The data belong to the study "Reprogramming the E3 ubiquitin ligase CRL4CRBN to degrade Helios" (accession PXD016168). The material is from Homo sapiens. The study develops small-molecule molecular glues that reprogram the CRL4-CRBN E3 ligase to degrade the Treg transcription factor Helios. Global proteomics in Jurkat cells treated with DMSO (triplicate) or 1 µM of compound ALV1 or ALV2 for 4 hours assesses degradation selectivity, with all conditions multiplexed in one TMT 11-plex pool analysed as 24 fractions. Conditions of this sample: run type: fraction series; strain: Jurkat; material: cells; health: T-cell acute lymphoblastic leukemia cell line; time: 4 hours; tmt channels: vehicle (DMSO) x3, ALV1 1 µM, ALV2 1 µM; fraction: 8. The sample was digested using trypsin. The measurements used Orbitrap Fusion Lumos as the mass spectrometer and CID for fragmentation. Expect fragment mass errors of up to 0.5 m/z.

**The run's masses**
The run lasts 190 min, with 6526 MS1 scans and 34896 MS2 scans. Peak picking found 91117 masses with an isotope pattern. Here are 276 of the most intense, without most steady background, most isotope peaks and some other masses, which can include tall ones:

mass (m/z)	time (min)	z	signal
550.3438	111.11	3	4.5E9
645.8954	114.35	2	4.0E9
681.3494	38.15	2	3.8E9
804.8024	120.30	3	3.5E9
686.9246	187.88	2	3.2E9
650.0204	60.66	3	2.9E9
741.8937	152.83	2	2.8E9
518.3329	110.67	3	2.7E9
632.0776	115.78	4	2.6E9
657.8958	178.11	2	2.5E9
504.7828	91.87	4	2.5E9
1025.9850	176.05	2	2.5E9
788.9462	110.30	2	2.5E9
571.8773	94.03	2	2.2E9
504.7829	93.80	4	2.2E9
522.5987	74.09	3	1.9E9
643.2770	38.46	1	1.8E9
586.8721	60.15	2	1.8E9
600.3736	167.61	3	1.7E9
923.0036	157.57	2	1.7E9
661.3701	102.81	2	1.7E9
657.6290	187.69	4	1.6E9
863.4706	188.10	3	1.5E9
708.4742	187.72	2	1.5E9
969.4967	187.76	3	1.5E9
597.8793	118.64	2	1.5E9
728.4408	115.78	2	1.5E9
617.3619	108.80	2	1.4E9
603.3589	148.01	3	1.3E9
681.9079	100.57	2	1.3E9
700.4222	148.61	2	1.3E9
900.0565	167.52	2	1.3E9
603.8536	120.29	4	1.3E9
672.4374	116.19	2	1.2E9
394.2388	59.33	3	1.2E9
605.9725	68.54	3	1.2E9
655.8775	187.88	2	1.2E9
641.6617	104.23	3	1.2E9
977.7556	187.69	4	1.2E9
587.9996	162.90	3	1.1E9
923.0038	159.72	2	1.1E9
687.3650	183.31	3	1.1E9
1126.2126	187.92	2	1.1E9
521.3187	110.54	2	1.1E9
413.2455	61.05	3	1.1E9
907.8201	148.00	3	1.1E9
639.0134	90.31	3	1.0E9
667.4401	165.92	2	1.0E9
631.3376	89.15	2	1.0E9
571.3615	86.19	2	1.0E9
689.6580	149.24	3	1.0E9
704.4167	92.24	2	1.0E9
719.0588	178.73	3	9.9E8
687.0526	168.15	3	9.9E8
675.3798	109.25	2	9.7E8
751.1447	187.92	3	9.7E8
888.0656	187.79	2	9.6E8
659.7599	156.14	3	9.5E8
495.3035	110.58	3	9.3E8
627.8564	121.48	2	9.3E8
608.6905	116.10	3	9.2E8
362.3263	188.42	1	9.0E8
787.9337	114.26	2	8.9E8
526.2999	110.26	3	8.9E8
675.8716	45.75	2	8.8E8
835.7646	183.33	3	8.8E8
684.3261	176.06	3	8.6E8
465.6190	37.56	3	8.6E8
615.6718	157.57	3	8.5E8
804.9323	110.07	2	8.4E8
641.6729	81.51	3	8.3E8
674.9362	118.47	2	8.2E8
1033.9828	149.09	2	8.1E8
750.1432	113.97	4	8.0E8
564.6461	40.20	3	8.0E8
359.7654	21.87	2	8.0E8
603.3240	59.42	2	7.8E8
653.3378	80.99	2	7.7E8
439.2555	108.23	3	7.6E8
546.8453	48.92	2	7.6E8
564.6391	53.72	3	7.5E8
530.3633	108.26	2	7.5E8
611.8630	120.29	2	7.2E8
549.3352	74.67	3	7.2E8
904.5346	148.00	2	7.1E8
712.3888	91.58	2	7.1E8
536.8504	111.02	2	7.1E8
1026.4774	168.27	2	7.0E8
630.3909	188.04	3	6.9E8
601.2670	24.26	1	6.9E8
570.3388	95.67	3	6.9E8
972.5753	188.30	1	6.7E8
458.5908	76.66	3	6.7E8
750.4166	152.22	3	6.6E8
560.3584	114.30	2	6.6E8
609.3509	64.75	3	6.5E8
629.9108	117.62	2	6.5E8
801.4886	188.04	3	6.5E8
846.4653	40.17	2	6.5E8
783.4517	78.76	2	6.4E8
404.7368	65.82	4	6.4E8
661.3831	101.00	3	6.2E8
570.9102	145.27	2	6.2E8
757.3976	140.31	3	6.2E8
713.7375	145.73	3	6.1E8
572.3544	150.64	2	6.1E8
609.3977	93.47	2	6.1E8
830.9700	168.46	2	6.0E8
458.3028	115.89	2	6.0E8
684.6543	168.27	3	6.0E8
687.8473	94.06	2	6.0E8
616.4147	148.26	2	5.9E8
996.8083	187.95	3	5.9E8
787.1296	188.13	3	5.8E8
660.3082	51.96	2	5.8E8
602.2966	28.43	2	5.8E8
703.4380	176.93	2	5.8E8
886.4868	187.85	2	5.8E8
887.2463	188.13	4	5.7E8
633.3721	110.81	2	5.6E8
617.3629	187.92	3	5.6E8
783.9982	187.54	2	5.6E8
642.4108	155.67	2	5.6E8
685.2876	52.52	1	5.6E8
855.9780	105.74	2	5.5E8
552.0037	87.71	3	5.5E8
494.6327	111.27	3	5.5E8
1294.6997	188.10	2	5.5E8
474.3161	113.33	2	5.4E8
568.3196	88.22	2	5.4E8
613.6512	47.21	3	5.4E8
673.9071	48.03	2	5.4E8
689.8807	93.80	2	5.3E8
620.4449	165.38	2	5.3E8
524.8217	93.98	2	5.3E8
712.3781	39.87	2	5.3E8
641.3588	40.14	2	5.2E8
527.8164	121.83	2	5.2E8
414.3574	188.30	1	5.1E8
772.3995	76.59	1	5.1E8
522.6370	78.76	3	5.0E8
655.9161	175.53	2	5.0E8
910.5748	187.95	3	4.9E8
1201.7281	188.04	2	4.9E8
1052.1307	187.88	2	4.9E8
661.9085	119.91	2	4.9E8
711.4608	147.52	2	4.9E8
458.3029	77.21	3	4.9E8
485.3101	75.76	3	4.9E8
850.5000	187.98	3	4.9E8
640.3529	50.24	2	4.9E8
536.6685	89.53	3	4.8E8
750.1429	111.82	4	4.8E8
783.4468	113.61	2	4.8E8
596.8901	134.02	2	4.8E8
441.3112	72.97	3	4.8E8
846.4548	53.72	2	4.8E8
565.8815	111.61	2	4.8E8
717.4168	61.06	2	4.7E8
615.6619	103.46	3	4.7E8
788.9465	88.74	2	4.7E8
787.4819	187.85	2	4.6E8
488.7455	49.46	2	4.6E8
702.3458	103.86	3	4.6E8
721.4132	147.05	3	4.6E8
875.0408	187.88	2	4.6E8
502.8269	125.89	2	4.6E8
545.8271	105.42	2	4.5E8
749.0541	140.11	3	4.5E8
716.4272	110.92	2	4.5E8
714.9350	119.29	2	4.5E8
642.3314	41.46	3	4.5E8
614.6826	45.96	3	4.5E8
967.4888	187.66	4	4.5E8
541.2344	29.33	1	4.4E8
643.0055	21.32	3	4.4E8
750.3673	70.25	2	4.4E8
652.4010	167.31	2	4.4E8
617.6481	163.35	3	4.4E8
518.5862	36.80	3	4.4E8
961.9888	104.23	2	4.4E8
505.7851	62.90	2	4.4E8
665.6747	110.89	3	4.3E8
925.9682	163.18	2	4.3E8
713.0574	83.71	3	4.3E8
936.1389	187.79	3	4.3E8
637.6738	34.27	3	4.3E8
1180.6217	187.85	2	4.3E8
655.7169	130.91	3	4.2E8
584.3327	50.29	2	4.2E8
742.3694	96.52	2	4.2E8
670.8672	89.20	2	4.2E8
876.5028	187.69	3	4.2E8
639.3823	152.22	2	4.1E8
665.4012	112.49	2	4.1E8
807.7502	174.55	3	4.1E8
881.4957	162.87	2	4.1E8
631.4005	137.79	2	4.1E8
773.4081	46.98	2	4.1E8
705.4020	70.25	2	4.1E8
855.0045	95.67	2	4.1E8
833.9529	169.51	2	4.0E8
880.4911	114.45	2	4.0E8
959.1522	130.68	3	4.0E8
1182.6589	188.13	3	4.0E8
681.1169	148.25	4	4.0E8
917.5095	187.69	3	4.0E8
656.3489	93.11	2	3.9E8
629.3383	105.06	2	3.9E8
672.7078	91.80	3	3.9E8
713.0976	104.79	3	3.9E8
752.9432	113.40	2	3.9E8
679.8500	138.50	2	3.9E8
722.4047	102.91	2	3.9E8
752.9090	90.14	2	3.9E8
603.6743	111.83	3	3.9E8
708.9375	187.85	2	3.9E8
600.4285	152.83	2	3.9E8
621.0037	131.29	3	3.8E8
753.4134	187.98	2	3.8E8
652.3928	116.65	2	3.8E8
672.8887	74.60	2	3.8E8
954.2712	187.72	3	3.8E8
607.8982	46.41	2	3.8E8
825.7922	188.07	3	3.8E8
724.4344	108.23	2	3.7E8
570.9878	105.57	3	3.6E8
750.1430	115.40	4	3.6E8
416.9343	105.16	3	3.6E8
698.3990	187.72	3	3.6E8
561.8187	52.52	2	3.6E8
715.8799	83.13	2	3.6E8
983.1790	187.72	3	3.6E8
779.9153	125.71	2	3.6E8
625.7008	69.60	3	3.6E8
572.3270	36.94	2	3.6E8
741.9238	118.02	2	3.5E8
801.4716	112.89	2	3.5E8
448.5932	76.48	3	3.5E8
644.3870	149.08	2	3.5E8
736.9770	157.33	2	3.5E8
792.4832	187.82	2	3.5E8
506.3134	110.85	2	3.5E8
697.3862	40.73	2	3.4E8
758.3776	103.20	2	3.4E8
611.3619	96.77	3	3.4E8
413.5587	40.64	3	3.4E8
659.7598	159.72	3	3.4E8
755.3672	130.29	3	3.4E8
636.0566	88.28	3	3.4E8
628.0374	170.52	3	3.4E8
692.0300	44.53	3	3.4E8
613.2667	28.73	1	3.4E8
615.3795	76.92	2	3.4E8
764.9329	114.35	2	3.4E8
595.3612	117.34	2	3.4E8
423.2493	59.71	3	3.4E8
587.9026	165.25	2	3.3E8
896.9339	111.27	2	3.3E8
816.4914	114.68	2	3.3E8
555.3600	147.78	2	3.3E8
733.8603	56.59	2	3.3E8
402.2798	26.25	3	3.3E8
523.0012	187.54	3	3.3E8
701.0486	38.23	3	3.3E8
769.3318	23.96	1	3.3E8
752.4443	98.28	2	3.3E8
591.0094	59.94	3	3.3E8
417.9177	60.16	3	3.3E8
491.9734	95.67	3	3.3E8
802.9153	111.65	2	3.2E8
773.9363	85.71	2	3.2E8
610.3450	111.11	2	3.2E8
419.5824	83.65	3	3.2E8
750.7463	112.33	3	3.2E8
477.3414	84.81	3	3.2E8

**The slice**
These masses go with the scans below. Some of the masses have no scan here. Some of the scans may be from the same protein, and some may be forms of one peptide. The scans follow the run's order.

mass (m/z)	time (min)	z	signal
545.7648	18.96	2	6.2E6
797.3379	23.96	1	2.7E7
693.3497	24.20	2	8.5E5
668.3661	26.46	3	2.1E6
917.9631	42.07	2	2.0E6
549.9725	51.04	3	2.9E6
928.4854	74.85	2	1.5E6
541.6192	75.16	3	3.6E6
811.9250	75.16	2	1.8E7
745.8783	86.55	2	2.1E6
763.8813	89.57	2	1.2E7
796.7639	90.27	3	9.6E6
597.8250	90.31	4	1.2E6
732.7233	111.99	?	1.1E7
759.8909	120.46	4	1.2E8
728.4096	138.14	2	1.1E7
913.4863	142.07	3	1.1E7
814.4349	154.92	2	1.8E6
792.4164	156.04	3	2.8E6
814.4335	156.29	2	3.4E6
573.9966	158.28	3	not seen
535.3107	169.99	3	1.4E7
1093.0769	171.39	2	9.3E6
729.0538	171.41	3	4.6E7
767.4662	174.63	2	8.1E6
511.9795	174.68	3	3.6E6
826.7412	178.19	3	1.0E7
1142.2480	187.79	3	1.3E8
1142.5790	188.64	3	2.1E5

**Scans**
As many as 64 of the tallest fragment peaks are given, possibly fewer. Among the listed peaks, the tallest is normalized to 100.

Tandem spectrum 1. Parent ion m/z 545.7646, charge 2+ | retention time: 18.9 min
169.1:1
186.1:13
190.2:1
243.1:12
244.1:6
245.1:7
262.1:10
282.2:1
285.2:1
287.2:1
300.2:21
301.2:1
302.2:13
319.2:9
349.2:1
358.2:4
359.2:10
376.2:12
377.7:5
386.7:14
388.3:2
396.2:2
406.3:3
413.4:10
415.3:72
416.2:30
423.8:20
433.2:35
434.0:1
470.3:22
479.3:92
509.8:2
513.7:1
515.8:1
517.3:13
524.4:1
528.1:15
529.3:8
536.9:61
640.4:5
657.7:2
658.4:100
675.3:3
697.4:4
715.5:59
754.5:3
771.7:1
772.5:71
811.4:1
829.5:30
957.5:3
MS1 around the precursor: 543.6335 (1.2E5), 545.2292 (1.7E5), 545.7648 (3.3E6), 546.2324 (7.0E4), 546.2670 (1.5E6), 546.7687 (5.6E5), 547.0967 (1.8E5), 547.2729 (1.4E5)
Possible peptides:
1. [+229.1629]-GEELGGGQD, probability 99%
Source protein: UBX domain-containing protein 1 (UBXN1, Q04323)
Interpreted peaks: 245.1 = y2-NH3, 262.1 = y2, 287.2 = b1, 302.2 = y3-NH3, 319.2 = y3, 358.2 = y4-H2O, 359.2 = y4-NH3, 376.2 = y4, 388.3 = a2, 433.2 = y5, 434.0 = y5 isotope, 517.3 = a3, 536.9 = precursor-H2O++, 640.4 = b4-H2O, 658.4 = b4, 675.3 = y7, 697.4 = b5-H2O, 715.5 = b5, 754.5 = b6-H2O, 772.5 = b6, 811.4 = b7-H2O, 829.5 = b7, 957.5 = b8

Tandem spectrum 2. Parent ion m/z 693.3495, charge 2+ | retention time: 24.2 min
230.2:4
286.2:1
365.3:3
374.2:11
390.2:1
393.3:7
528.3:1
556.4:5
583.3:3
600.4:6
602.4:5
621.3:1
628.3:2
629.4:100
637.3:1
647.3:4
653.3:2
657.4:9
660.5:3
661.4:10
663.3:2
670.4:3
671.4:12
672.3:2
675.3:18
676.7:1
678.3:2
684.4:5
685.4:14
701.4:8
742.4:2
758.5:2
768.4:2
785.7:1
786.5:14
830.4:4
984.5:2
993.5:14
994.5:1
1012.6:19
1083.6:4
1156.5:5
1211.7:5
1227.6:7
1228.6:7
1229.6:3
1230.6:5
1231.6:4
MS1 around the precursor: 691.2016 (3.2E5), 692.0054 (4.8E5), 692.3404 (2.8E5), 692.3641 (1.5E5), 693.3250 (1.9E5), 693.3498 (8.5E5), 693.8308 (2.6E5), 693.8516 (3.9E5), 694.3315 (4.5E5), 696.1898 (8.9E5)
Possible peptides:
1. [+229.1629]-YYETPEAQR, probability 99%
Source protein: Lysine-specific demethylase 2B (KDM2B, Q8NHM5)
Interpreted peaks: 286.2 = y2-NH3, 365.3 = a1, 374.2 = y3, 393.3 = b1, 556.4 = b2, 583.3 = y5-NH3, 600.4 = y5, 657.4 = a3, 685.4 = b3, 701.4 = y6, 768.4 = b4-H2O, 786.5 = b4, 830.4 = y7, 984.5 = a6, 993.5 = y8, 1012.6 = b6, 1083.6 = b7, 1211.7 = b8

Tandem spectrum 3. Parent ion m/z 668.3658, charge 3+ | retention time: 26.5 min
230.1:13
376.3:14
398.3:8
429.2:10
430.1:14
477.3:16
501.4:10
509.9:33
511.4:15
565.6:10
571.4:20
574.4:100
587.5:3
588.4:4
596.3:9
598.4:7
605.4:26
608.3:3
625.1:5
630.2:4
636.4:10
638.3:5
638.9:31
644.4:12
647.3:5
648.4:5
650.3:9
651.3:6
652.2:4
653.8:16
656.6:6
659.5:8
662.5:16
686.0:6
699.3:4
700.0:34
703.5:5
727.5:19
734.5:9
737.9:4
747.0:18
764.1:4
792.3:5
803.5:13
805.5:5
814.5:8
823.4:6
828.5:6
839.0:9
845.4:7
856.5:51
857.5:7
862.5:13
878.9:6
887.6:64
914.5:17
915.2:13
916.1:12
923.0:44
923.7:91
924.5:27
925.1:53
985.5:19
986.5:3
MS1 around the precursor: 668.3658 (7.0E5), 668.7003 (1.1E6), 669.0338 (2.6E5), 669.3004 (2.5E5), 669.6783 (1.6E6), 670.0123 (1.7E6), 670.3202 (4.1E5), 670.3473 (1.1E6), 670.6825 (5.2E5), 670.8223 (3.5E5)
Possible peptides:
1. [+229.1629]-PALSEEERQEQTK[+229.1629], probability 99%
Source protein: UBX domain-containing protein 1 (UBXN1, Q04323)
Interpreted peaks: 376.3 = y1, 398.3 = b2, 477.3 = y2, 509.9 = y6++, 511.4 = b3, 571.4 = b8++, 574.4 = y7++, 588.4 = y3-NH3, 598.4 = b4, 605.4 = y3, 638.9 = y8++, 662.5 = precursor-H2O+++, 700.0 = b10++, 703.5 = y9++, 727.5 = b5, 734.5 = y4, 737.9 = y10-H2O++, 747.0 = y10++, 764.1 = b11++, 803.5 = y11++, 805.5 = b12-H2O++, 814.5 = b12++, 839.0 = y12++, 856.5 = b6, 857.5 = b6 isotope, 862.5 = y5, 985.5 = b7, 986.5 = b7 isotope

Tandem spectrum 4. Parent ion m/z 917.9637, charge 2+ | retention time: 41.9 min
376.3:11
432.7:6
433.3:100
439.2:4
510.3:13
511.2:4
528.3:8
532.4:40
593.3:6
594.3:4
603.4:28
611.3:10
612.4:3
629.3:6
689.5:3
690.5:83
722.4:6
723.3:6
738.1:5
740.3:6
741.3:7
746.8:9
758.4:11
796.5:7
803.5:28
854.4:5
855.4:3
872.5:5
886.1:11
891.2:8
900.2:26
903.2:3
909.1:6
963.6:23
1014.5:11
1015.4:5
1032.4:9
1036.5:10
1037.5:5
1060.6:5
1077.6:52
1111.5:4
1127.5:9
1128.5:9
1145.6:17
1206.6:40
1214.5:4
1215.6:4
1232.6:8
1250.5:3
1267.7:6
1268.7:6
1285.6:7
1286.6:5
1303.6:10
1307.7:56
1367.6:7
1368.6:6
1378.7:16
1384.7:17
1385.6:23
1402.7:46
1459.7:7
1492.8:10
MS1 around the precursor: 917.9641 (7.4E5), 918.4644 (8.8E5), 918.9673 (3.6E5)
Possible peptides:
1. ENVNATENC[+57.0215]ISAVGK[+229.1629], probability 99%
Source protein: Importin-5 (IPO5, O00410)
Interpreted peaks: 376.3 = y1, 433.3 = y2, 439.2 = b4-H2O, 510.3 = b5-H2O, 528.3 = b5, 532.4 = y3, 603.4 = y4, 611.3 = b6-H2O, 629.3 = b6, 690.5 = y5, 740.3 = b7-H2O, 741.3 = b7-NH3, 746.8 = y12++, 758.4 = b7, 796.5 = y13++, 803.5 = y6, 854.4 = b8-H2O, 872.5 = b8, 909.1 = precursor-H2O++, 963.6 = y7, 1014.5 = b9-H2O, 1032.4 = b9, 1060.6 = y8-NH3, 1077.6 = y8, 1127.5 = b10-H2O, 1128.5 = b10-NH3, 1145.6 = b10, 1206.6 = y9, 1214.5 = b11-H2O, 1232.6 = b11, 1285.6 = b12-H2O, 1303.6 = b12, 1307.7 = y10, 1378.7 = y11, 1384.7 = b13-H2O, 1385.6 = b13-NH3, 1402.7 = b13, 1459.7 = b14, 1492.8 = y12

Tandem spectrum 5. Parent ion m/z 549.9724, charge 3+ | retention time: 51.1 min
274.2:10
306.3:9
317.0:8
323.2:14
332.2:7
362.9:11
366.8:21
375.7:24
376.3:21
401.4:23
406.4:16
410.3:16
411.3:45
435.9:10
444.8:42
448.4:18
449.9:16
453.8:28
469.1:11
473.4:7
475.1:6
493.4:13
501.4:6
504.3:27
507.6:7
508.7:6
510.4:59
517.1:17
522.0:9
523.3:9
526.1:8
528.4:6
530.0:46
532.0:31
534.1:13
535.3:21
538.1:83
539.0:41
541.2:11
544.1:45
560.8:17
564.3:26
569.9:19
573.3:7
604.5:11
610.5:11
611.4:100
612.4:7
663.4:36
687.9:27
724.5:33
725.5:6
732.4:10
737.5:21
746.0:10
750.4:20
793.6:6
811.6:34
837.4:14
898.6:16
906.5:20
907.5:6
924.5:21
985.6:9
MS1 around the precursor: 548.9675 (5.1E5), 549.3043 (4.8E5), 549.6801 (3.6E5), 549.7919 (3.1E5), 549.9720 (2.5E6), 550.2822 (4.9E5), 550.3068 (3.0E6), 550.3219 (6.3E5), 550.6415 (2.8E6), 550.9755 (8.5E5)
Possible peptides:
1. [+229.1629]-AFSQSSSLTVHVR, probability 99%
Source protein: Zinc finger protein OZF (ZNF146, Q15072)
Interpreted peaks: 274.2 = y2, 306.3 = y5++, 332.2 = b4++, 362.9 = y6++, 406.4 = y7++, 410.3 = b6-H2O++, 411.3 = y3, 448.4 = b2, 449.9 = y8++, 453.8 = b7-H2O++, 493.4 = y9++ or y4-NH3, 510.4 = y4, 535.3 = b3, 544.1 = precursor-H2O+++, 560.8 = b9-H2O++, 569.9 = b9++, 610.5 = b10-H2O++, 611.4 = y5, 612.4 = y5 isotope, 663.4 = b4, 687.9 = b11++, 724.5 = y6, 725.5 = y6 isotope, 732.4 = b5-H2O, 737.5 = b12++, 750.4 = b5, 793.6 = y7-H2O, 811.6 = y7, 837.4 = b6, 898.6 = y8, 906.5 = b7-H2O, 907.5 = b7-H2O isotope, 924.5 = b7, 985.6 = y9

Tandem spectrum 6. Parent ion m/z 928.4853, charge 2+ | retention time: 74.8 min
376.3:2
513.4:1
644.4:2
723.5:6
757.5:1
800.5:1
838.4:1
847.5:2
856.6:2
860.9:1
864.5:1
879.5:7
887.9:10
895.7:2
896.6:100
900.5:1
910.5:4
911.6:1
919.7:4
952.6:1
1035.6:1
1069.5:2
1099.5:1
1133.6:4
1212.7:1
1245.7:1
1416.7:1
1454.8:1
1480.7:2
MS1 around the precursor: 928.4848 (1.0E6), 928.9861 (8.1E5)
Possible peptides:
1. [+229.1629]-TANQLM[+15.9949]NDFAEK[+229.1629], probability 99%
Source protein: DNA repair protein RAD50 (RAD50, Q92878)
Interpreted peaks: 376.3 = y1, 644.4 = b4, 723.5 = y4, 757.5 = b5, 919.7 = precursor-H2O++, 1133.6 = b8

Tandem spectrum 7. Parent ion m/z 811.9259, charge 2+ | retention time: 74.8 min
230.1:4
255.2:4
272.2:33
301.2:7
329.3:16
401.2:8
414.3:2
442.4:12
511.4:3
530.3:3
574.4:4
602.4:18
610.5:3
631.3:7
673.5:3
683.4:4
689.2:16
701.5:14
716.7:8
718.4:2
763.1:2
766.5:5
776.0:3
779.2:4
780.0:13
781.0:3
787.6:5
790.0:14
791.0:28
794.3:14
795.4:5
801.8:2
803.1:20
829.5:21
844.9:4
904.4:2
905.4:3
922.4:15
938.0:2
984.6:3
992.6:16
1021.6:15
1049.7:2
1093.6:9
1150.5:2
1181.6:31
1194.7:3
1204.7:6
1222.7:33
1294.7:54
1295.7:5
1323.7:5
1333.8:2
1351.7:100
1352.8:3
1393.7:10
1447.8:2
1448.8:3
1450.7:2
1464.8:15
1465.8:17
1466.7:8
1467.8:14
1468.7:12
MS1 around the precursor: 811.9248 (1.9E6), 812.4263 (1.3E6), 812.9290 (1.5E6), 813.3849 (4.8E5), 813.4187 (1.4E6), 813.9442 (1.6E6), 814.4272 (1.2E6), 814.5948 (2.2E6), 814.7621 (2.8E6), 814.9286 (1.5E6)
Possible peptides:
1. [+229.1629]-VLC[+57.0215]VQYTEEPR, probability 99%
Source protein: DnaJ homolog subfamily C member 9 (DNAJC9, Q8WXX5)
Interpreted peaks: 255.2 = y2-NH3, 272.2 = y2, 301.2 = a1, 329.3 = b1, 401.2 = y3, 414.3 = a2, 442.4 = b2, 511.4 = y8++, 530.3 = y4, 574.4 = a3, 602.4 = b3, 631.3 = y5, 673.5 = a4, 683.4 = b4-H2O, 701.5 = b4, 794.3 = y6, 795.4 = y6 isotope, 803.1 = precursor-H2O++, 829.5 = b5, 904.4 = y7-H2O, 905.4 = y7-NH3, 922.4 = y7, 992.6 = b6, 1021.6 = y8, 1093.6 = b7, 1181.6 = y9, 1194.7 = a8, 1204.7 = b8-H2O, 1222.7 = b8, 1294.7 = y10, 1295.7 = y10 isotope, 1323.7 = a9, 1333.8 = b9-H2O, 1351.7 = b9, 1352.8 = b9 isotope, 1448.8 = b10

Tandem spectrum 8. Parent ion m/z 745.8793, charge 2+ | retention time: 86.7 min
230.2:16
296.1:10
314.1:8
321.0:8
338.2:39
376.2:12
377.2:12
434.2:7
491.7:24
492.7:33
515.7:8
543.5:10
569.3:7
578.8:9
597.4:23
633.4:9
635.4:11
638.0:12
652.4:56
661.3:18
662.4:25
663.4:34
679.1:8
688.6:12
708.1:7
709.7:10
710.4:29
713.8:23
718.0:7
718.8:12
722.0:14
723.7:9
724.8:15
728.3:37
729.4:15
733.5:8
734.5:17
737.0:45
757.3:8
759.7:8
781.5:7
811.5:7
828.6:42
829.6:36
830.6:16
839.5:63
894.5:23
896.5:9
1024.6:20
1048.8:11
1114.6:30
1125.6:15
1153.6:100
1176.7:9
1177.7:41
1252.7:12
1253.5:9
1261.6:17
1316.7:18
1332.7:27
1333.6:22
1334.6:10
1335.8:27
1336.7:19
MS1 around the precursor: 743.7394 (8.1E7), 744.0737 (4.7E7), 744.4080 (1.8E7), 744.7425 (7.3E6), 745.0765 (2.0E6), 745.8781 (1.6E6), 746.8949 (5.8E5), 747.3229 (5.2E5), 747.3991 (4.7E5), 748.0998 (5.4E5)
Possible peptides:
1. [+229.1629]-FGYLEGQEYR, probability 99%
Source protein: Non-lysosomal glucosylceramidase (GBA2, Q9HCG7)
Interpreted peaks: 338.2 = y2, 377.2 = b1, 434.2 = b2, 569.3 = a3, 597.4 = b3, 652.4 = y5, 710.4 = b4, 737.0 = precursor-H2O++, 781.5 = y6, 811.5 = a5, 839.5 = b5, 894.5 = y7, 896.5 = b6, 1024.6 = b7, 1114.6 = y9, 1125.6 = a8, 1153.6 = b8, 1316.7 = b9

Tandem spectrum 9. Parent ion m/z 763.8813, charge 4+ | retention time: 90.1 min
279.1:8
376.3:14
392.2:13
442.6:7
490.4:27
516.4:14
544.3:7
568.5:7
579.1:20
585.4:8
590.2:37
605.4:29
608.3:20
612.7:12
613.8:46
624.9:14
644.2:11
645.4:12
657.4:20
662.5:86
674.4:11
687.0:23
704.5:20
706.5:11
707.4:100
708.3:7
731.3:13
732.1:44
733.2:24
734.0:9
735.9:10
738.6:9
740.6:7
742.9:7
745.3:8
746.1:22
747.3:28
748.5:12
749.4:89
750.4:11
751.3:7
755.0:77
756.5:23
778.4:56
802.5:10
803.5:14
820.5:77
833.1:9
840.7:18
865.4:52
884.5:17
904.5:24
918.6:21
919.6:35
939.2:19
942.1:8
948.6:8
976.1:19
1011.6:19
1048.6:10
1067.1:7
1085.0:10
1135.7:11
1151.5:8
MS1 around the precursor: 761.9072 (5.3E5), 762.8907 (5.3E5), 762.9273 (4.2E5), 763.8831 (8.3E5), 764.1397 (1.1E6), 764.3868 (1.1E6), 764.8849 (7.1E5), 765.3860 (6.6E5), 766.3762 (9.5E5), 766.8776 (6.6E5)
Possible peptides: unassigned

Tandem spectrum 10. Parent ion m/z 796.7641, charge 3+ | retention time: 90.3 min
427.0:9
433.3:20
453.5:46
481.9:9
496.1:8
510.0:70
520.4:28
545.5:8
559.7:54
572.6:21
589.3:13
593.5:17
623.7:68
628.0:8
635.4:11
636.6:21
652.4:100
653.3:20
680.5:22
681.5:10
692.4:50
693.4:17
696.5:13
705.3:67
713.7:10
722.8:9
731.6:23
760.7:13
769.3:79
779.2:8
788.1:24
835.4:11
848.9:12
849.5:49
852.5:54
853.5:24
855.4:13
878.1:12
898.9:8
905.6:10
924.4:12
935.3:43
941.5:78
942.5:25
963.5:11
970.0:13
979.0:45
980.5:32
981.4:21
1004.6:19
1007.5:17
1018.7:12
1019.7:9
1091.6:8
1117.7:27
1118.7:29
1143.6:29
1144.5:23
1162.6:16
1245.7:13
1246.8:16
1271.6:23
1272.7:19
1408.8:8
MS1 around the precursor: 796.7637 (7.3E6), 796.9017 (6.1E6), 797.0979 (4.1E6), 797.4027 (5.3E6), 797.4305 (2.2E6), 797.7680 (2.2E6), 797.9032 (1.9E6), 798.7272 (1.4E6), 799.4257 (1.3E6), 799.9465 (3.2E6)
Possible peptides:
1. [+229.1629]-HLLSPQLVQYQC[+57.0215]GDSGK[+229.1629], probability 99%
Source protein: Centrosomal protein of 72 kDa (CEP72, Q9P209)
Interpreted peaks: 427.0 = y6++, 433.3 = y2, 453.5 = b6++, 510.0 = b7++, 520.4 = y3, 559.7 = b8++, 572.6 = y8++, 593.5 = b3, 623.7 = b9++, 635.4 = y4, 636.6 = y9++, 680.5 = b4, 681.5 = b4 isotope, 692.4 = y5, 693.4 = y5 isotope, 705.3 = b10++, 769.3 = b11++, 848.9 = b12++, 852.5 = y6, 853.5 = y6 isotope, 905.6 = b6, 935.3 = b14++, 963.5 = y7-NH3, 979.0 = b15++, 980.5 = y7, 981.4 = y7 isotope, 1018.7 = b7, 1019.7 = b7 isotope, 1117.7 = b8, 1143.6 = y8, 1144.5 = y8 isotope, 1245.7 = b9, 1271.6 = y9, 1272.7 = y9 isotope, 1408.8 = b10

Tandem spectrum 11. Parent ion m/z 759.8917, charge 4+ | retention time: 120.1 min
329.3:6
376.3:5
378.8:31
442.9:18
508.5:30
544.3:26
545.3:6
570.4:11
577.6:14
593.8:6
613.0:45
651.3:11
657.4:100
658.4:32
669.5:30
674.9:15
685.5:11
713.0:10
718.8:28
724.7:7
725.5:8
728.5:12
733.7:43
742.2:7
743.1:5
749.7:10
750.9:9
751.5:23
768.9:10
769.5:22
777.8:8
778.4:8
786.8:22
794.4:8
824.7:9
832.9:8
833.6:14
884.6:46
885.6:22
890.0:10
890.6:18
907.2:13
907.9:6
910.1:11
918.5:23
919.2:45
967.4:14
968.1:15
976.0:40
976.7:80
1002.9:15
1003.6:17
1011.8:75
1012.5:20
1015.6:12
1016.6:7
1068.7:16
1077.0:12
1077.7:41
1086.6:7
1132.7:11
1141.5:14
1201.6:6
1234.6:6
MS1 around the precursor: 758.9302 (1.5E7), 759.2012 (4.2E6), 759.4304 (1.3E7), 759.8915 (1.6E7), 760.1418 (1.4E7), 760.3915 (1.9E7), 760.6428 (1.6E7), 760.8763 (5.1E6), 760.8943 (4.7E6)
Possible peptides: not identified

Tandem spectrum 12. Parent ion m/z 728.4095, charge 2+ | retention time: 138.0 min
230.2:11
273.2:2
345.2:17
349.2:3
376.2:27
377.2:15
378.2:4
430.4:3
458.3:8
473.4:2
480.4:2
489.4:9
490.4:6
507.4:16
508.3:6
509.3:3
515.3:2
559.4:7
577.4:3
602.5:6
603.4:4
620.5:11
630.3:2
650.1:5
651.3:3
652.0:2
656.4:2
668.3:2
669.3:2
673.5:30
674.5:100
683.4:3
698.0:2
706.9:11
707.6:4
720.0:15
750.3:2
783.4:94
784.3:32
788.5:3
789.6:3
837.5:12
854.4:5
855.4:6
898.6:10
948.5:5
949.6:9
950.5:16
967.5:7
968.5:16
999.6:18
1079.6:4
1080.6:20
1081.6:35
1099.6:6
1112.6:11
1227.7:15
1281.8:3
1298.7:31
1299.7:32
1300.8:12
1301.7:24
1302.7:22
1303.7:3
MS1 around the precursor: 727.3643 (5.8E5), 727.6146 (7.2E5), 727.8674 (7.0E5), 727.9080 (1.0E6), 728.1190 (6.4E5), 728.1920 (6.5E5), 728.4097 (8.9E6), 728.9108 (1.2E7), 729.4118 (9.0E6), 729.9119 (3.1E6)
Possible peptides:
1. [+229.1629]-FMC[+57.0215]DALIK[+229.1629], probability 99%
Source protein: Importin-5 (IPO5, O00410)
Interpreted peaks: 349.2 = a1, 376.2 = y1, 377.2 = b1, 378.2 = b1 isotope, 480.4 = a2, 489.4 = y2, 508.3 = b2, 602.5 = y3, 656.4 = y4-NH3, 668.3 = b3, 673.5 = y4, 783.4 = b4, 784.3 = b4 isotope, 788.5 = y5, 854.4 = b5, 948.5 = y6, 949.6 = b6-H2O, 967.5 = b6, 1079.6 = y7, 1080.6 = b7

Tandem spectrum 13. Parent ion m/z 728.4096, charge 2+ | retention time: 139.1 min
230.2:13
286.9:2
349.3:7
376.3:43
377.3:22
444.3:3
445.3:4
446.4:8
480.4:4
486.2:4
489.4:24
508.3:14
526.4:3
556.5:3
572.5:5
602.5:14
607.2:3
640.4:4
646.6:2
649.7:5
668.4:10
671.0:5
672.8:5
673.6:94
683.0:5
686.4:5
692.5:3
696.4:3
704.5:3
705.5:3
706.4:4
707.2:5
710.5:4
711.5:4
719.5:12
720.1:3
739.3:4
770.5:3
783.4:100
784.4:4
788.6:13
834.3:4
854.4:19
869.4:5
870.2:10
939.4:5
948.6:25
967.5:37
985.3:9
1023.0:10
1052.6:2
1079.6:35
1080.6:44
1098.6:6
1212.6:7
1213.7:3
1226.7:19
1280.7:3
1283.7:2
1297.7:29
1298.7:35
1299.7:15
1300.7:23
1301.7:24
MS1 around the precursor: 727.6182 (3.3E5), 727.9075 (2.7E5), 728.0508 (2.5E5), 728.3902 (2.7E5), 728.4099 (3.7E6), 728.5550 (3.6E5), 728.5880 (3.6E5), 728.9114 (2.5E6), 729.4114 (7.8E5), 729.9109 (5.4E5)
Same precursor as scan 12. Recurring here: scan 12's b7, y1, y2, y3, y4, y5, y6 and y7.
Possible peptides:
1. [+229.1629]-FMC[+57.0215]DALIK[+229.1629], probability 99%
Source protein: Importin-5 (IPO5, O00410)
Interpreted peaks: 349.3 = a1, 376.3 = y1, 377.3 = b1, 480.4 = a2, 489.4 = y2, 508.3 = b2, 602.5 = y3, 640.4 = a3, 668.4 = b3, 673.6 = y4, 719.5 = precursor-H2O++, 770.5 = y5-H2O, 783.4 = b4, 784.4 = b4 isotope, 788.6 = y5, 854.4 = b5, 948.6 = y6, 967.5 = b6, 1052.6 = a7, 1079.6 = y7, 1080.6 = b7

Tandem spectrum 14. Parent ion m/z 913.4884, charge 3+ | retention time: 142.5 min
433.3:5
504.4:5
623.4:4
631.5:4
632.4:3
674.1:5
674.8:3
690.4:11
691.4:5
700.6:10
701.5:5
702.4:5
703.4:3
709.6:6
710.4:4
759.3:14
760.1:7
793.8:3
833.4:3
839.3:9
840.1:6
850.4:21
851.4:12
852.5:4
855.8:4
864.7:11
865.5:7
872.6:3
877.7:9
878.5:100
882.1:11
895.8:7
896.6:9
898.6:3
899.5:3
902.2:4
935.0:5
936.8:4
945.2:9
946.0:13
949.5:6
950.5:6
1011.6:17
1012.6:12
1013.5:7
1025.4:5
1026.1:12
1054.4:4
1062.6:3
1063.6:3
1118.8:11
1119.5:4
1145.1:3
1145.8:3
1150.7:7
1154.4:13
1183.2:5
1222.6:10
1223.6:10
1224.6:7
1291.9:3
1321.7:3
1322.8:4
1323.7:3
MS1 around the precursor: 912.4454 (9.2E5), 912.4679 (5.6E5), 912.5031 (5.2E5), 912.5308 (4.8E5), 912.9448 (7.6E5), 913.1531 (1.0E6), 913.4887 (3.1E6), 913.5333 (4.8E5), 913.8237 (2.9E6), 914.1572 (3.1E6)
Possible peptides:
1. [+229.1629]-QC[+57.0215]IAPVLPHTAVC[+57.0215]LVC[+57.0215]GEAGK[+229.1629], probability 99%
Source protein: Lysine-specific demethylase 2B (KDM2B, Q8NHM5)
Interpreted peaks: 433.3 = y2, 504.4 = y3, 631.5 = b3, 690.4 = y5, 691.4 = y5 isotope, 700.6 = b11-H2O++, 709.6 = b11++, 759.3 = b12++, 833.4 = y6-NH3, 839.3 = b13++, 850.4 = y6, 851.4 = y6 isotope, 864.7 = y14++, 898.6 = b6, 945.2 = b15++, 949.5 = y7, 1011.6 = b7, 1012.6 = b7 isotope, 1062.6 = y8, 1222.6 = y9, 1321.7 = y10

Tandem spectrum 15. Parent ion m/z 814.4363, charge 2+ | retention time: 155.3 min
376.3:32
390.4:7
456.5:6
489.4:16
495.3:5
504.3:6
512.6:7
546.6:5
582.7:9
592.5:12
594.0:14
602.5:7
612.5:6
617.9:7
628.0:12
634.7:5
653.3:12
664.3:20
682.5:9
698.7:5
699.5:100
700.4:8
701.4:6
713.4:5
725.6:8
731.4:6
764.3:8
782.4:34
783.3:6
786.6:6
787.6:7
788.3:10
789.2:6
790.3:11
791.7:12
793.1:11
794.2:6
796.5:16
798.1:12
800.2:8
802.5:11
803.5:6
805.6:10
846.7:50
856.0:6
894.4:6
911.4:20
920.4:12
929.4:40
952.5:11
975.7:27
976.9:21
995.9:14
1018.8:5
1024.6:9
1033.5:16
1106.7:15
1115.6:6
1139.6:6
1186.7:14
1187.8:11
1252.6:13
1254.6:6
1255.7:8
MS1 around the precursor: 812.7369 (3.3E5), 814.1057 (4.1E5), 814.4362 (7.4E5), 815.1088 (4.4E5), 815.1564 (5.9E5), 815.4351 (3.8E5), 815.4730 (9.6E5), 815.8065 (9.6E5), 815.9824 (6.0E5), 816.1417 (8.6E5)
Possible peptides:
1. TYEQMEFPLLK[+229.1629], probability 99%
Source protein: Activity-dependent neuroprotector homeobox protein (ADNP, Q9H2P0)
Interpreted peaks: 376.3 = y1, 489.4 = y2, 504.3 = b4-H2O, 602.5 = y3, 617.9 = y8++, 653.3 = b5, 682.5 = y9++ or y4-NH3, 699.5 = y4, 700.4 = y4 isotope, 764.3 = b6-H2O, 782.4 = b6, 783.3 = b6 isotope, 805.6 = precursor-H2O++, 846.7 = y5, 911.4 = b7-H2O, 929.4 = b7, 975.7 = y6, 1106.7 = y7, 1139.6 = b9, 1252.6 = b10

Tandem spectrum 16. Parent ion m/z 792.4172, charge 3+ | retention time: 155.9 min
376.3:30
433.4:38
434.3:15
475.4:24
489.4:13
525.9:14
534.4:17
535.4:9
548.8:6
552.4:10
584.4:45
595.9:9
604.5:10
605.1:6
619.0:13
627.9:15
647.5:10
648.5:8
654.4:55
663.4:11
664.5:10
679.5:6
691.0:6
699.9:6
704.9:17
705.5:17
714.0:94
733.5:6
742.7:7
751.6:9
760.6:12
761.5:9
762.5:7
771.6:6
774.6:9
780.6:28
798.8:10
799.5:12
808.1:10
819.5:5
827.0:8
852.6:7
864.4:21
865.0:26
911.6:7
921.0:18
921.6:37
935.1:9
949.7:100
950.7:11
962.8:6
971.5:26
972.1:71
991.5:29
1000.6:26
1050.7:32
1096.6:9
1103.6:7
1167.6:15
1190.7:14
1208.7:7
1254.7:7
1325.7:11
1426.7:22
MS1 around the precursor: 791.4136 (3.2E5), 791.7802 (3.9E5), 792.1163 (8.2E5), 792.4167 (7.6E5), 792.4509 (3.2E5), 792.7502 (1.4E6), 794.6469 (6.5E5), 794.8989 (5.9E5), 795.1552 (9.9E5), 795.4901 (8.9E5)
Possible peptides:
1. [+229.1629]-LSSFSC[+57.0215]GQASATPFTDIK[+229.1629], probability 99%
Source protein: Maternal embryonic leucine zipper kinase (MELK, Q14680)
Interpreted peaks: 376.3 = y1, 475.4 = y6++, 489.4 = y2 or a3, 525.9 = y7++, 548.8 = b8++, 584.4 = b9++, 595.9 = y9-H2O++, 604.5 = y3, 605.1 = y9++, 619.0 = b10-H2O++, 627.9 = b10++, 654.4 = b11-H2O++, 663.4 = b11++, 704.9 = b12-H2O++ or y11++, 705.5 = y4, 714.0 = b12++, 751.6 = b5, 827.0 = b14-H2O++, 852.6 = y5, 911.6 = b6, 935.1 = b16-H2O++, 949.7 = y6, 950.7 = y6 isotope, 991.5 = b17-H2O++, 1000.6 = b17++, 1050.7 = y7, 1096.6 = b8, 1103.6 = y8-H2O, 1167.6 = b9, 1190.7 = y9-H2O, 1208.7 = y9, 1254.7 = b10, 1325.7 = b11, 1426.7 = b12

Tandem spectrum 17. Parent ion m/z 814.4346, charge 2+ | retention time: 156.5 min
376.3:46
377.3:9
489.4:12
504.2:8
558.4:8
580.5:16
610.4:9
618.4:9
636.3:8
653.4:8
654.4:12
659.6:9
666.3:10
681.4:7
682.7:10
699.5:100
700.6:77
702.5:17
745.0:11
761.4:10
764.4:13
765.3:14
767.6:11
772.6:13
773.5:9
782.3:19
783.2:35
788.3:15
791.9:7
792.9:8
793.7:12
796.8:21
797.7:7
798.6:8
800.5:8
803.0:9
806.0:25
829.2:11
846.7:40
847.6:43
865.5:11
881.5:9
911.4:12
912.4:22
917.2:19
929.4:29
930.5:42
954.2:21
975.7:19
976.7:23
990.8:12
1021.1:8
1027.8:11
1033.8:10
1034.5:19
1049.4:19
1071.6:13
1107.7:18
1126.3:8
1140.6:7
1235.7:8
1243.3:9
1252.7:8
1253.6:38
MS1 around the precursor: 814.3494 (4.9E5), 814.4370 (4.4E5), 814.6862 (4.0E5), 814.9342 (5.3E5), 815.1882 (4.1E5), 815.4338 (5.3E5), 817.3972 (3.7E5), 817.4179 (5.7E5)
The same precursor as scan 15. Shared peaks include that scan's b6, b7, b10, y1, y2, y4, y5 and y6.
Possible peptides:
1. TYEQMEFPLLK[+229.1629], probability 99%
Source protein: Activity-dependent neuroprotector homeobox protein (ADNP, Q9H2P0)
Interpreted peaks: 376.3 = y1, 377.3 = y1 isotope, 489.4 = y2, 504.2 = b4-H2O, 636.3 = b5-NH3, 653.4 = b5, 681.4 = y4-H2O, 699.5 = y4, 764.4 = b6-H2O or y10++, 765.3 = b6-NH3, 782.3 = b6, 846.7 = y5, 911.4 = b7-H2O, 912.4 = b7-NH3, 929.4 = b7, 975.7 = y6, 1252.7 = b10

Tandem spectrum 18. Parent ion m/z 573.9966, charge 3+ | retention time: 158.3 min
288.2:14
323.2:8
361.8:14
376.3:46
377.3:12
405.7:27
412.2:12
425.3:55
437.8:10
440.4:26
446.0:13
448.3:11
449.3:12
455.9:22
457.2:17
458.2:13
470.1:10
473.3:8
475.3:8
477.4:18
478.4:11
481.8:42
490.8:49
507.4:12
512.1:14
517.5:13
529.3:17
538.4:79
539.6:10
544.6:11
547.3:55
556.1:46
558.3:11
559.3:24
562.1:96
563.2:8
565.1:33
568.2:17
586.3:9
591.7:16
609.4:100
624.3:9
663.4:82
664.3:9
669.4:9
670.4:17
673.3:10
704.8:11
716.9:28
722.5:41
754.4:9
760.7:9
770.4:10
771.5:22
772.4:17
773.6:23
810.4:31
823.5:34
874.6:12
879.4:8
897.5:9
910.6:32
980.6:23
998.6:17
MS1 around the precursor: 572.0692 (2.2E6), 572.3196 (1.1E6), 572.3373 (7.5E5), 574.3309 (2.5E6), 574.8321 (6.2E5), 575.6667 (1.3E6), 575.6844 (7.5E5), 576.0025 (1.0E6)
Possible peptides:
1. [+229.1629]-AFSQFSTLALHLR, probability 99%
Source protein: Zinc finger protein OZF (ZNF146, Q15072)
Interpreted peaks: 288.2 = y2, 361.8 = y6++, 412.2 = y7++, 425.3 = y3, 440.4 = b6-H2O++, 448.3 = b2, 449.3 = b6++, 455.9 = y8++, 490.8 = b7-H2O++, 507.4 = a3, 529.3 = y9++, 538.4 = y4, 539.6 = y4 isotope, 547.3 = b8-H2O++, 556.1 = b8++, 568.2 = precursor-H2O+++, 609.4 = y5, 663.4 = b4, 664.3 = b4 isotope, 716.9 = b11++, 722.5 = y6, 773.6 = b12++, 810.4 = b5, 823.5 = y7, 879.4 = b6-H2O, 897.5 = b6, 910.6 = y8, 998.6 = b7

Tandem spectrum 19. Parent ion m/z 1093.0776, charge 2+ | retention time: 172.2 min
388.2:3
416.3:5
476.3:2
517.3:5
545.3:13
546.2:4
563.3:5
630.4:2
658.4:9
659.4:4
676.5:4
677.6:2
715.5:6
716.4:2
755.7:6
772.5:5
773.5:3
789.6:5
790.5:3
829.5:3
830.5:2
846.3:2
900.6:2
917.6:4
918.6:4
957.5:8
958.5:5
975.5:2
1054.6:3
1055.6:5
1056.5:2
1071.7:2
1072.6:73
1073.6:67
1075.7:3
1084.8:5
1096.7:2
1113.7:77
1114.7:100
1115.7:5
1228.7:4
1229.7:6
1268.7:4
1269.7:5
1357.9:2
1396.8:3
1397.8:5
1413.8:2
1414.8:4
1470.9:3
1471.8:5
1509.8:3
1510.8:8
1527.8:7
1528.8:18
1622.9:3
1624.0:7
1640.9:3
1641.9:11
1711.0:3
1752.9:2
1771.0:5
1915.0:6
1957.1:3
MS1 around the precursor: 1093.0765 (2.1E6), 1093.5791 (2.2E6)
Against scan 1, the neutral mass is about 1094.63 Da heavier. Shared peaks include that scan's b4, b5, b7 and b8. Shifted by that mass: scan 1's y3 to 1413.8 (y13 here), y4 to 1470.9 (y14 here), y5 to 1527.8 (y15 here).
Possible peptides:
1. [+229.1629]-GEELGGGQDPVQLLSGFPR, probability 99%
Source protein: UBX domain-containing protein 1 (UBXN1, Q04323)
Interpreted peaks: 388.2 = a2, 416.3 = b2, 476.3 = y4, 517.3 = a3, 545.3 = b3, 563.3 = y5, 630.4 = a4, 658.4 = b4, 676.5 = y6, 677.6 = y6 isotope, 715.5 = b5, 716.4 = b5 isotope, 789.6 = y7, 790.5 = y7 isotope, 829.5 = b7, 830.5 = b7 isotope, 900.6 = y8-NH3, 917.6 = y8, 957.5 = b8, 958.5 = b8 isotope, 1054.6 = b9-H2O, 1055.6 = b9-NH3, 1056.5 = b9-NH3 isotope, 1072.6 = b9, 1096.7 = y10-NH3, 1113.7 = y10, 1228.7 = y11, 1268.7 = b11, 1413.8 = y13, 1470.9 = y14, 1510.8 = y15-NH3, 1527.8 = y15, 1624.0 = y16-NH3, 1640.9 = y16, 1752.9 = y17-NH3

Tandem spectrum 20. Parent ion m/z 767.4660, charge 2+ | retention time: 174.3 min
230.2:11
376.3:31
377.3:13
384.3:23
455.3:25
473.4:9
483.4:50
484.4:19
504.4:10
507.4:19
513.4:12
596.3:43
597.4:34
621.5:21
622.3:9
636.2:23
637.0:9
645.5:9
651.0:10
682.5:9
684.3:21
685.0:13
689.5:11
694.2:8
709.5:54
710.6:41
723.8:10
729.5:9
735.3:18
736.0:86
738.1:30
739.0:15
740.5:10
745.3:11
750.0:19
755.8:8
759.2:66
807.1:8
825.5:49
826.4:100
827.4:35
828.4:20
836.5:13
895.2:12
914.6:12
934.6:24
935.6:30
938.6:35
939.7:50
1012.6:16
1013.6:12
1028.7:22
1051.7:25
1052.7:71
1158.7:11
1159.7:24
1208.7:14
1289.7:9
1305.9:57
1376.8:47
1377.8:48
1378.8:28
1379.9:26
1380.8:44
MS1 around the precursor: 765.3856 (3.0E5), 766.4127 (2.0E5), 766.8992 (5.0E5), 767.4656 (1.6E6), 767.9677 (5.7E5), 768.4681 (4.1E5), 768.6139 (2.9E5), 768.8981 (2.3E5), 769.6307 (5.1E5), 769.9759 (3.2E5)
Possible peptides:
1. [+229.1629]-PGVLLGFNMK[+229.1629], probability 99%
Source protein: Activity-dependent neuroprotector homeobox protein (ADNP, Q9H2P0)
Interpreted peaks: 376.3 = y1, 384.3 = b2, 455.3 = a3, 483.4 = b3, 484.4 = b3 isotope, 507.4 = y2, 596.3 = b4, 621.5 = y3, 622.3 = y3 isotope, 709.5 = b5, 825.5 = y5, 938.6 = y6, 1051.7 = y7, 1158.7 = b9

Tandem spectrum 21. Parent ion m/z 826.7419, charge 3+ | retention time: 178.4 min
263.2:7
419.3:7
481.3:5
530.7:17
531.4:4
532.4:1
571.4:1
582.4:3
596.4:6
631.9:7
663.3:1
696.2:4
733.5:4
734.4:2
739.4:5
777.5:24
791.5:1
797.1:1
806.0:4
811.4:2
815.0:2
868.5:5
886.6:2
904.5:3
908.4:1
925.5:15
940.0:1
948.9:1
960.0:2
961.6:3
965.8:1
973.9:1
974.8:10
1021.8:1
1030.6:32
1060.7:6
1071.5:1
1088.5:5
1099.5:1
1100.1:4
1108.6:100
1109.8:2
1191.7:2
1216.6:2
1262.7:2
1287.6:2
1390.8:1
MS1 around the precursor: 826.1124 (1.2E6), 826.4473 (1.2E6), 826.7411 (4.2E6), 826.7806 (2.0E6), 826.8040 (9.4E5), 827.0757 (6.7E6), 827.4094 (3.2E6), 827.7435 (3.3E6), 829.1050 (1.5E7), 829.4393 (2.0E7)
Possible peptides:
1. [+229.1629]-QAAAYGLGVMAQYGGDNYRPF, probability 99%
Source protein: Importin-5 (IPO5, O00410)
Interpreted peaks: 263.2 = y2, 419.3 = y3, 481.3 = b8++, 530.7 = b9++, 571.4 = b4, 582.4 = y4, 596.4 = b10++, 631.9 = b11++, 777.5 = b13++, 791.5 = b6, 806.0 = b14++, 811.4 = y6, 868.5 = y7, 904.5 = b7, 925.5 = y8, 961.6 = b8, 1030.6 = b18++, 1060.7 = b9, 1088.5 = y9, 1108.6 = b19++, 1191.7 = b10, 1216.6 = y10, 1262.7 = b11, 1287.6 = y11, 1390.8 = b12

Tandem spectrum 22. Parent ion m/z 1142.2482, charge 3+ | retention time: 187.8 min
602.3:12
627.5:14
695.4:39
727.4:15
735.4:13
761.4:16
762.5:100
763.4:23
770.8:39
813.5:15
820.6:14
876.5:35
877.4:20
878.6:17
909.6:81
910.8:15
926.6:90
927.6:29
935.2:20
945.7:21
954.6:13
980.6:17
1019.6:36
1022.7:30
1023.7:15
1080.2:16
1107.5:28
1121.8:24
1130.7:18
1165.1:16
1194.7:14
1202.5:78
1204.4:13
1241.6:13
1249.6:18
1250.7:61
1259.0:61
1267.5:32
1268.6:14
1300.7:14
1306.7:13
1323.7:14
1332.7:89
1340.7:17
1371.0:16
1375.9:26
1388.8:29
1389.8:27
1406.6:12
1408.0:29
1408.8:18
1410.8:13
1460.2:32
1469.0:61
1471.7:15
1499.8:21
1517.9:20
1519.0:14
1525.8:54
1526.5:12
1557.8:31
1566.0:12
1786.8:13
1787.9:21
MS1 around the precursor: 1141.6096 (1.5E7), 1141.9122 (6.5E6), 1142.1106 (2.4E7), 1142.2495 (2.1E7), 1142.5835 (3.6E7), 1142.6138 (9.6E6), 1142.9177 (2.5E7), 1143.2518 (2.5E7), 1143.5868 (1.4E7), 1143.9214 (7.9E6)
Possible peptides:
1. [+229.1629]-HFADLLPGFLQAVNDSC[+57.0215]YQNDDSVLK[+229.1629], probability 90%
Source protein: Importin-5 (IPO5, O00410)
Interpreted peaks: 770.8 = b12++, 813.5 = b5, 926.6 = b6, 927.6 = b6 isotope, 1019.6 = y7, 1130.7 = y8-NH3 or b18-H2O++, 1194.7 = b19-H2O++, 1306.7 = y21++, 1340.7 = b10, 1375.9 = b22++, 1469.0 = b24++ or b11, 1557.8 = y11, 1786.8 = y13

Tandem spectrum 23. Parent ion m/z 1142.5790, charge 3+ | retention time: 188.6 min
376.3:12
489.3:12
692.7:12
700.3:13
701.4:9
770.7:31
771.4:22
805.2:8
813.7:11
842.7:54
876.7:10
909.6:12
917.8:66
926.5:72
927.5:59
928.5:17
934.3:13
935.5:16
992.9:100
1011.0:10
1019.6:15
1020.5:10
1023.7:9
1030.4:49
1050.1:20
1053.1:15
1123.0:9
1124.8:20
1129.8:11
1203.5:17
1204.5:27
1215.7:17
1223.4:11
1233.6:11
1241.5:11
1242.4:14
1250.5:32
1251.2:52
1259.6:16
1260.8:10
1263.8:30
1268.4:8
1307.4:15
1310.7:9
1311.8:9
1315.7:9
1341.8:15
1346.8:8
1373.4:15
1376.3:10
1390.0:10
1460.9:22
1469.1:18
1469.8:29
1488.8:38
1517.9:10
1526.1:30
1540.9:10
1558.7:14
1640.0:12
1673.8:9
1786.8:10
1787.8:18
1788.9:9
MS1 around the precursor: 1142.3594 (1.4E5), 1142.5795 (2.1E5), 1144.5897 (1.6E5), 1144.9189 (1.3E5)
Possible peptides:
1. [+229.1629]-HFADLLPGFLQAVNDSC[+57.0215]YQN[+0.9840]DDSVLK[+229.1629], probability 40%
2. [+229.1629]-HFADLLPGFLQ[+0.9840]AVNDSC[+57.0215]YQNDDSVLK[+229.1629], probability 20%
3. [+229.1629]-HFADLLPGFLQAVNDSC[+57.0215]YQ[+0.9840]NDDSVLK[+229.1629], probability 15%
Source protein: Importin-5 (IPO5, O00410), if the peptide is right
Interpreted peaks, assuming the first: 376.3 = y1, 489.3 = y2, 700.3 = b4, 770.7 = b12++, 926.5 = b6, 1023.7 = b7, 1203.5 = b19++, 1250.5 = y20++, 1307.4 = y21++, 1376.3 = b22++, 1469.1 = b24++, 1526.1 = b25++, 1558.7 = y11, 1673.8 = y12, 1787.8 = y13, 1788.9 = y13 isotope

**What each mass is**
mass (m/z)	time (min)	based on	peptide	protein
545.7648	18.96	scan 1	[+229.1629]-GEELGGGQD	UBXN1
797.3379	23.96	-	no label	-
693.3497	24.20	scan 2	[+229.1629]-YYETPEAQR	KDM2B
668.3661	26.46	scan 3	[+229.1629]-PALSEEERQEQTK[+229.1629]	UBXN1
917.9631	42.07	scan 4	ENVNATENC[+57.0215]ISAVGK[+229.1629]	IPO5
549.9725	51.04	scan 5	[+229.1629]-AFSQSSSLTVHVR	ZNF146
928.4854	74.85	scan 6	[+229.1629]-TANQLM[+15.9949]NDFAEK[+229.1629]	RAD50
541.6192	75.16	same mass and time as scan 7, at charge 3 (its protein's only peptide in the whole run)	[+229.1629]-VLC[+57.0215]VQYTEEPR	DNAJC9 (rests on one peptide)
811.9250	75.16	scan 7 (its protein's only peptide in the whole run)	[+229.1629]-VLC[+57.0215]VQYTEEPR	DNAJC9 (rests on one peptide)
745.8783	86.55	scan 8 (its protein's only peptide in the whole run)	[+229.1629]-FGYLEGQEYR	GBA2 (rests on one peptide)
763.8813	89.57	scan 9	no label	-
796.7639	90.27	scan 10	[+229.1629]-HLLSPQLVQYQC[+57.0215]GDSGK[+229.1629]	CEP72
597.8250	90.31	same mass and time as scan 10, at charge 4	[+229.1629]-HLLSPQLVQYQC[+57.0215]GDSGK[+229.1629]	CEP72
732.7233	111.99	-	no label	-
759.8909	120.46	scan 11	no label	-
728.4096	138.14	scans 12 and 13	[+229.1629]-FMC[+57.0215]DALIK[+229.1629]	IPO5
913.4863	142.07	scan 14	[+229.1629]-QC[+57.0215]IAPVLPHTAVC[+57.0215]LVC[+57.0215]GEAGK[+229.1629]	KDM2B
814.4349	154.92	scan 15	TYEQMEFPLLK[+229.1629]	ADNP
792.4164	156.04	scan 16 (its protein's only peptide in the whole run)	[+229.1629]-LSSFSC[+57.0215]GQASATPFTDIK[+229.1629]	MELK (rests on one peptide)
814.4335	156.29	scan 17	TYEQMEFPLLK[+229.1629]	ADNP
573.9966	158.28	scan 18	[+229.1629]-AFSQFSTLALHLR	ZNF146
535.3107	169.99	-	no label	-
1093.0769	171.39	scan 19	[+229.1629]-GEELGGGQDPVQLLSGFPR	UBXN1
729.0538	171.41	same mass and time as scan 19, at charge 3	[+229.1629]-GEELGGGQDPVQLLSGFPR	UBXN1
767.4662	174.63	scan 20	[+229.1629]-PGVLLGFNMK[+229.1629]	ADNP
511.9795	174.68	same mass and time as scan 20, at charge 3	[+229.1629]-PGVLLGFNMK[+229.1629]	ADNP
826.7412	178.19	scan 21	[+229.1629]-QAAAYGLGVMAQYGGDNYRPF	IPO5
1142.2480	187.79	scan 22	[+229.1629]-HFADLLPGFLQAVNDSC[+57.0215]YQNDDSVLK[+229.1629]	IPO5
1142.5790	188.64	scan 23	[+229.1629]-HFADLLPGFLQAVNDSC[+57.0215]YQN[+0.9840]DDSVLK[+229.1629] (only a guess)	IPO5, if the peptide is right

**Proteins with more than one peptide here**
- Scans 1, 3 and 19: 3 peptides of UBX domain-containing protein 1 (UBXN1, Q04323). These scans cover residues 84-96 and 248-266 of its 297 residues.
- Scans 2 and 14: 2 peptides of Lysine-specific demethylase 2B (KDM2B, Q8NHM5). These scans cover residues 159-167 and 650-670 of its 1336 residues.
- Scans 4, 12, 13, 21 and 22: 4 peptides of Importin-5 (IPO5, O00410). These scans cover residues 213-238, 748-755, 923-943 and 964-978 of its 1097 residues. Scan 23 may belong here too.
- Scans 5 and 18: 2 peptides of Zinc finger protein OZF (ZNF146, Q15072). These scans cover residues 220-232 and 248-260 of its 292 residues.
- Scans 15, 17 and 20: 2 peptides of Activity-dependent neuroprotector homeobox protein (ADNP, Q9H2P0). These scans cover residues 718-728 and 820-829 of its 1102 residues.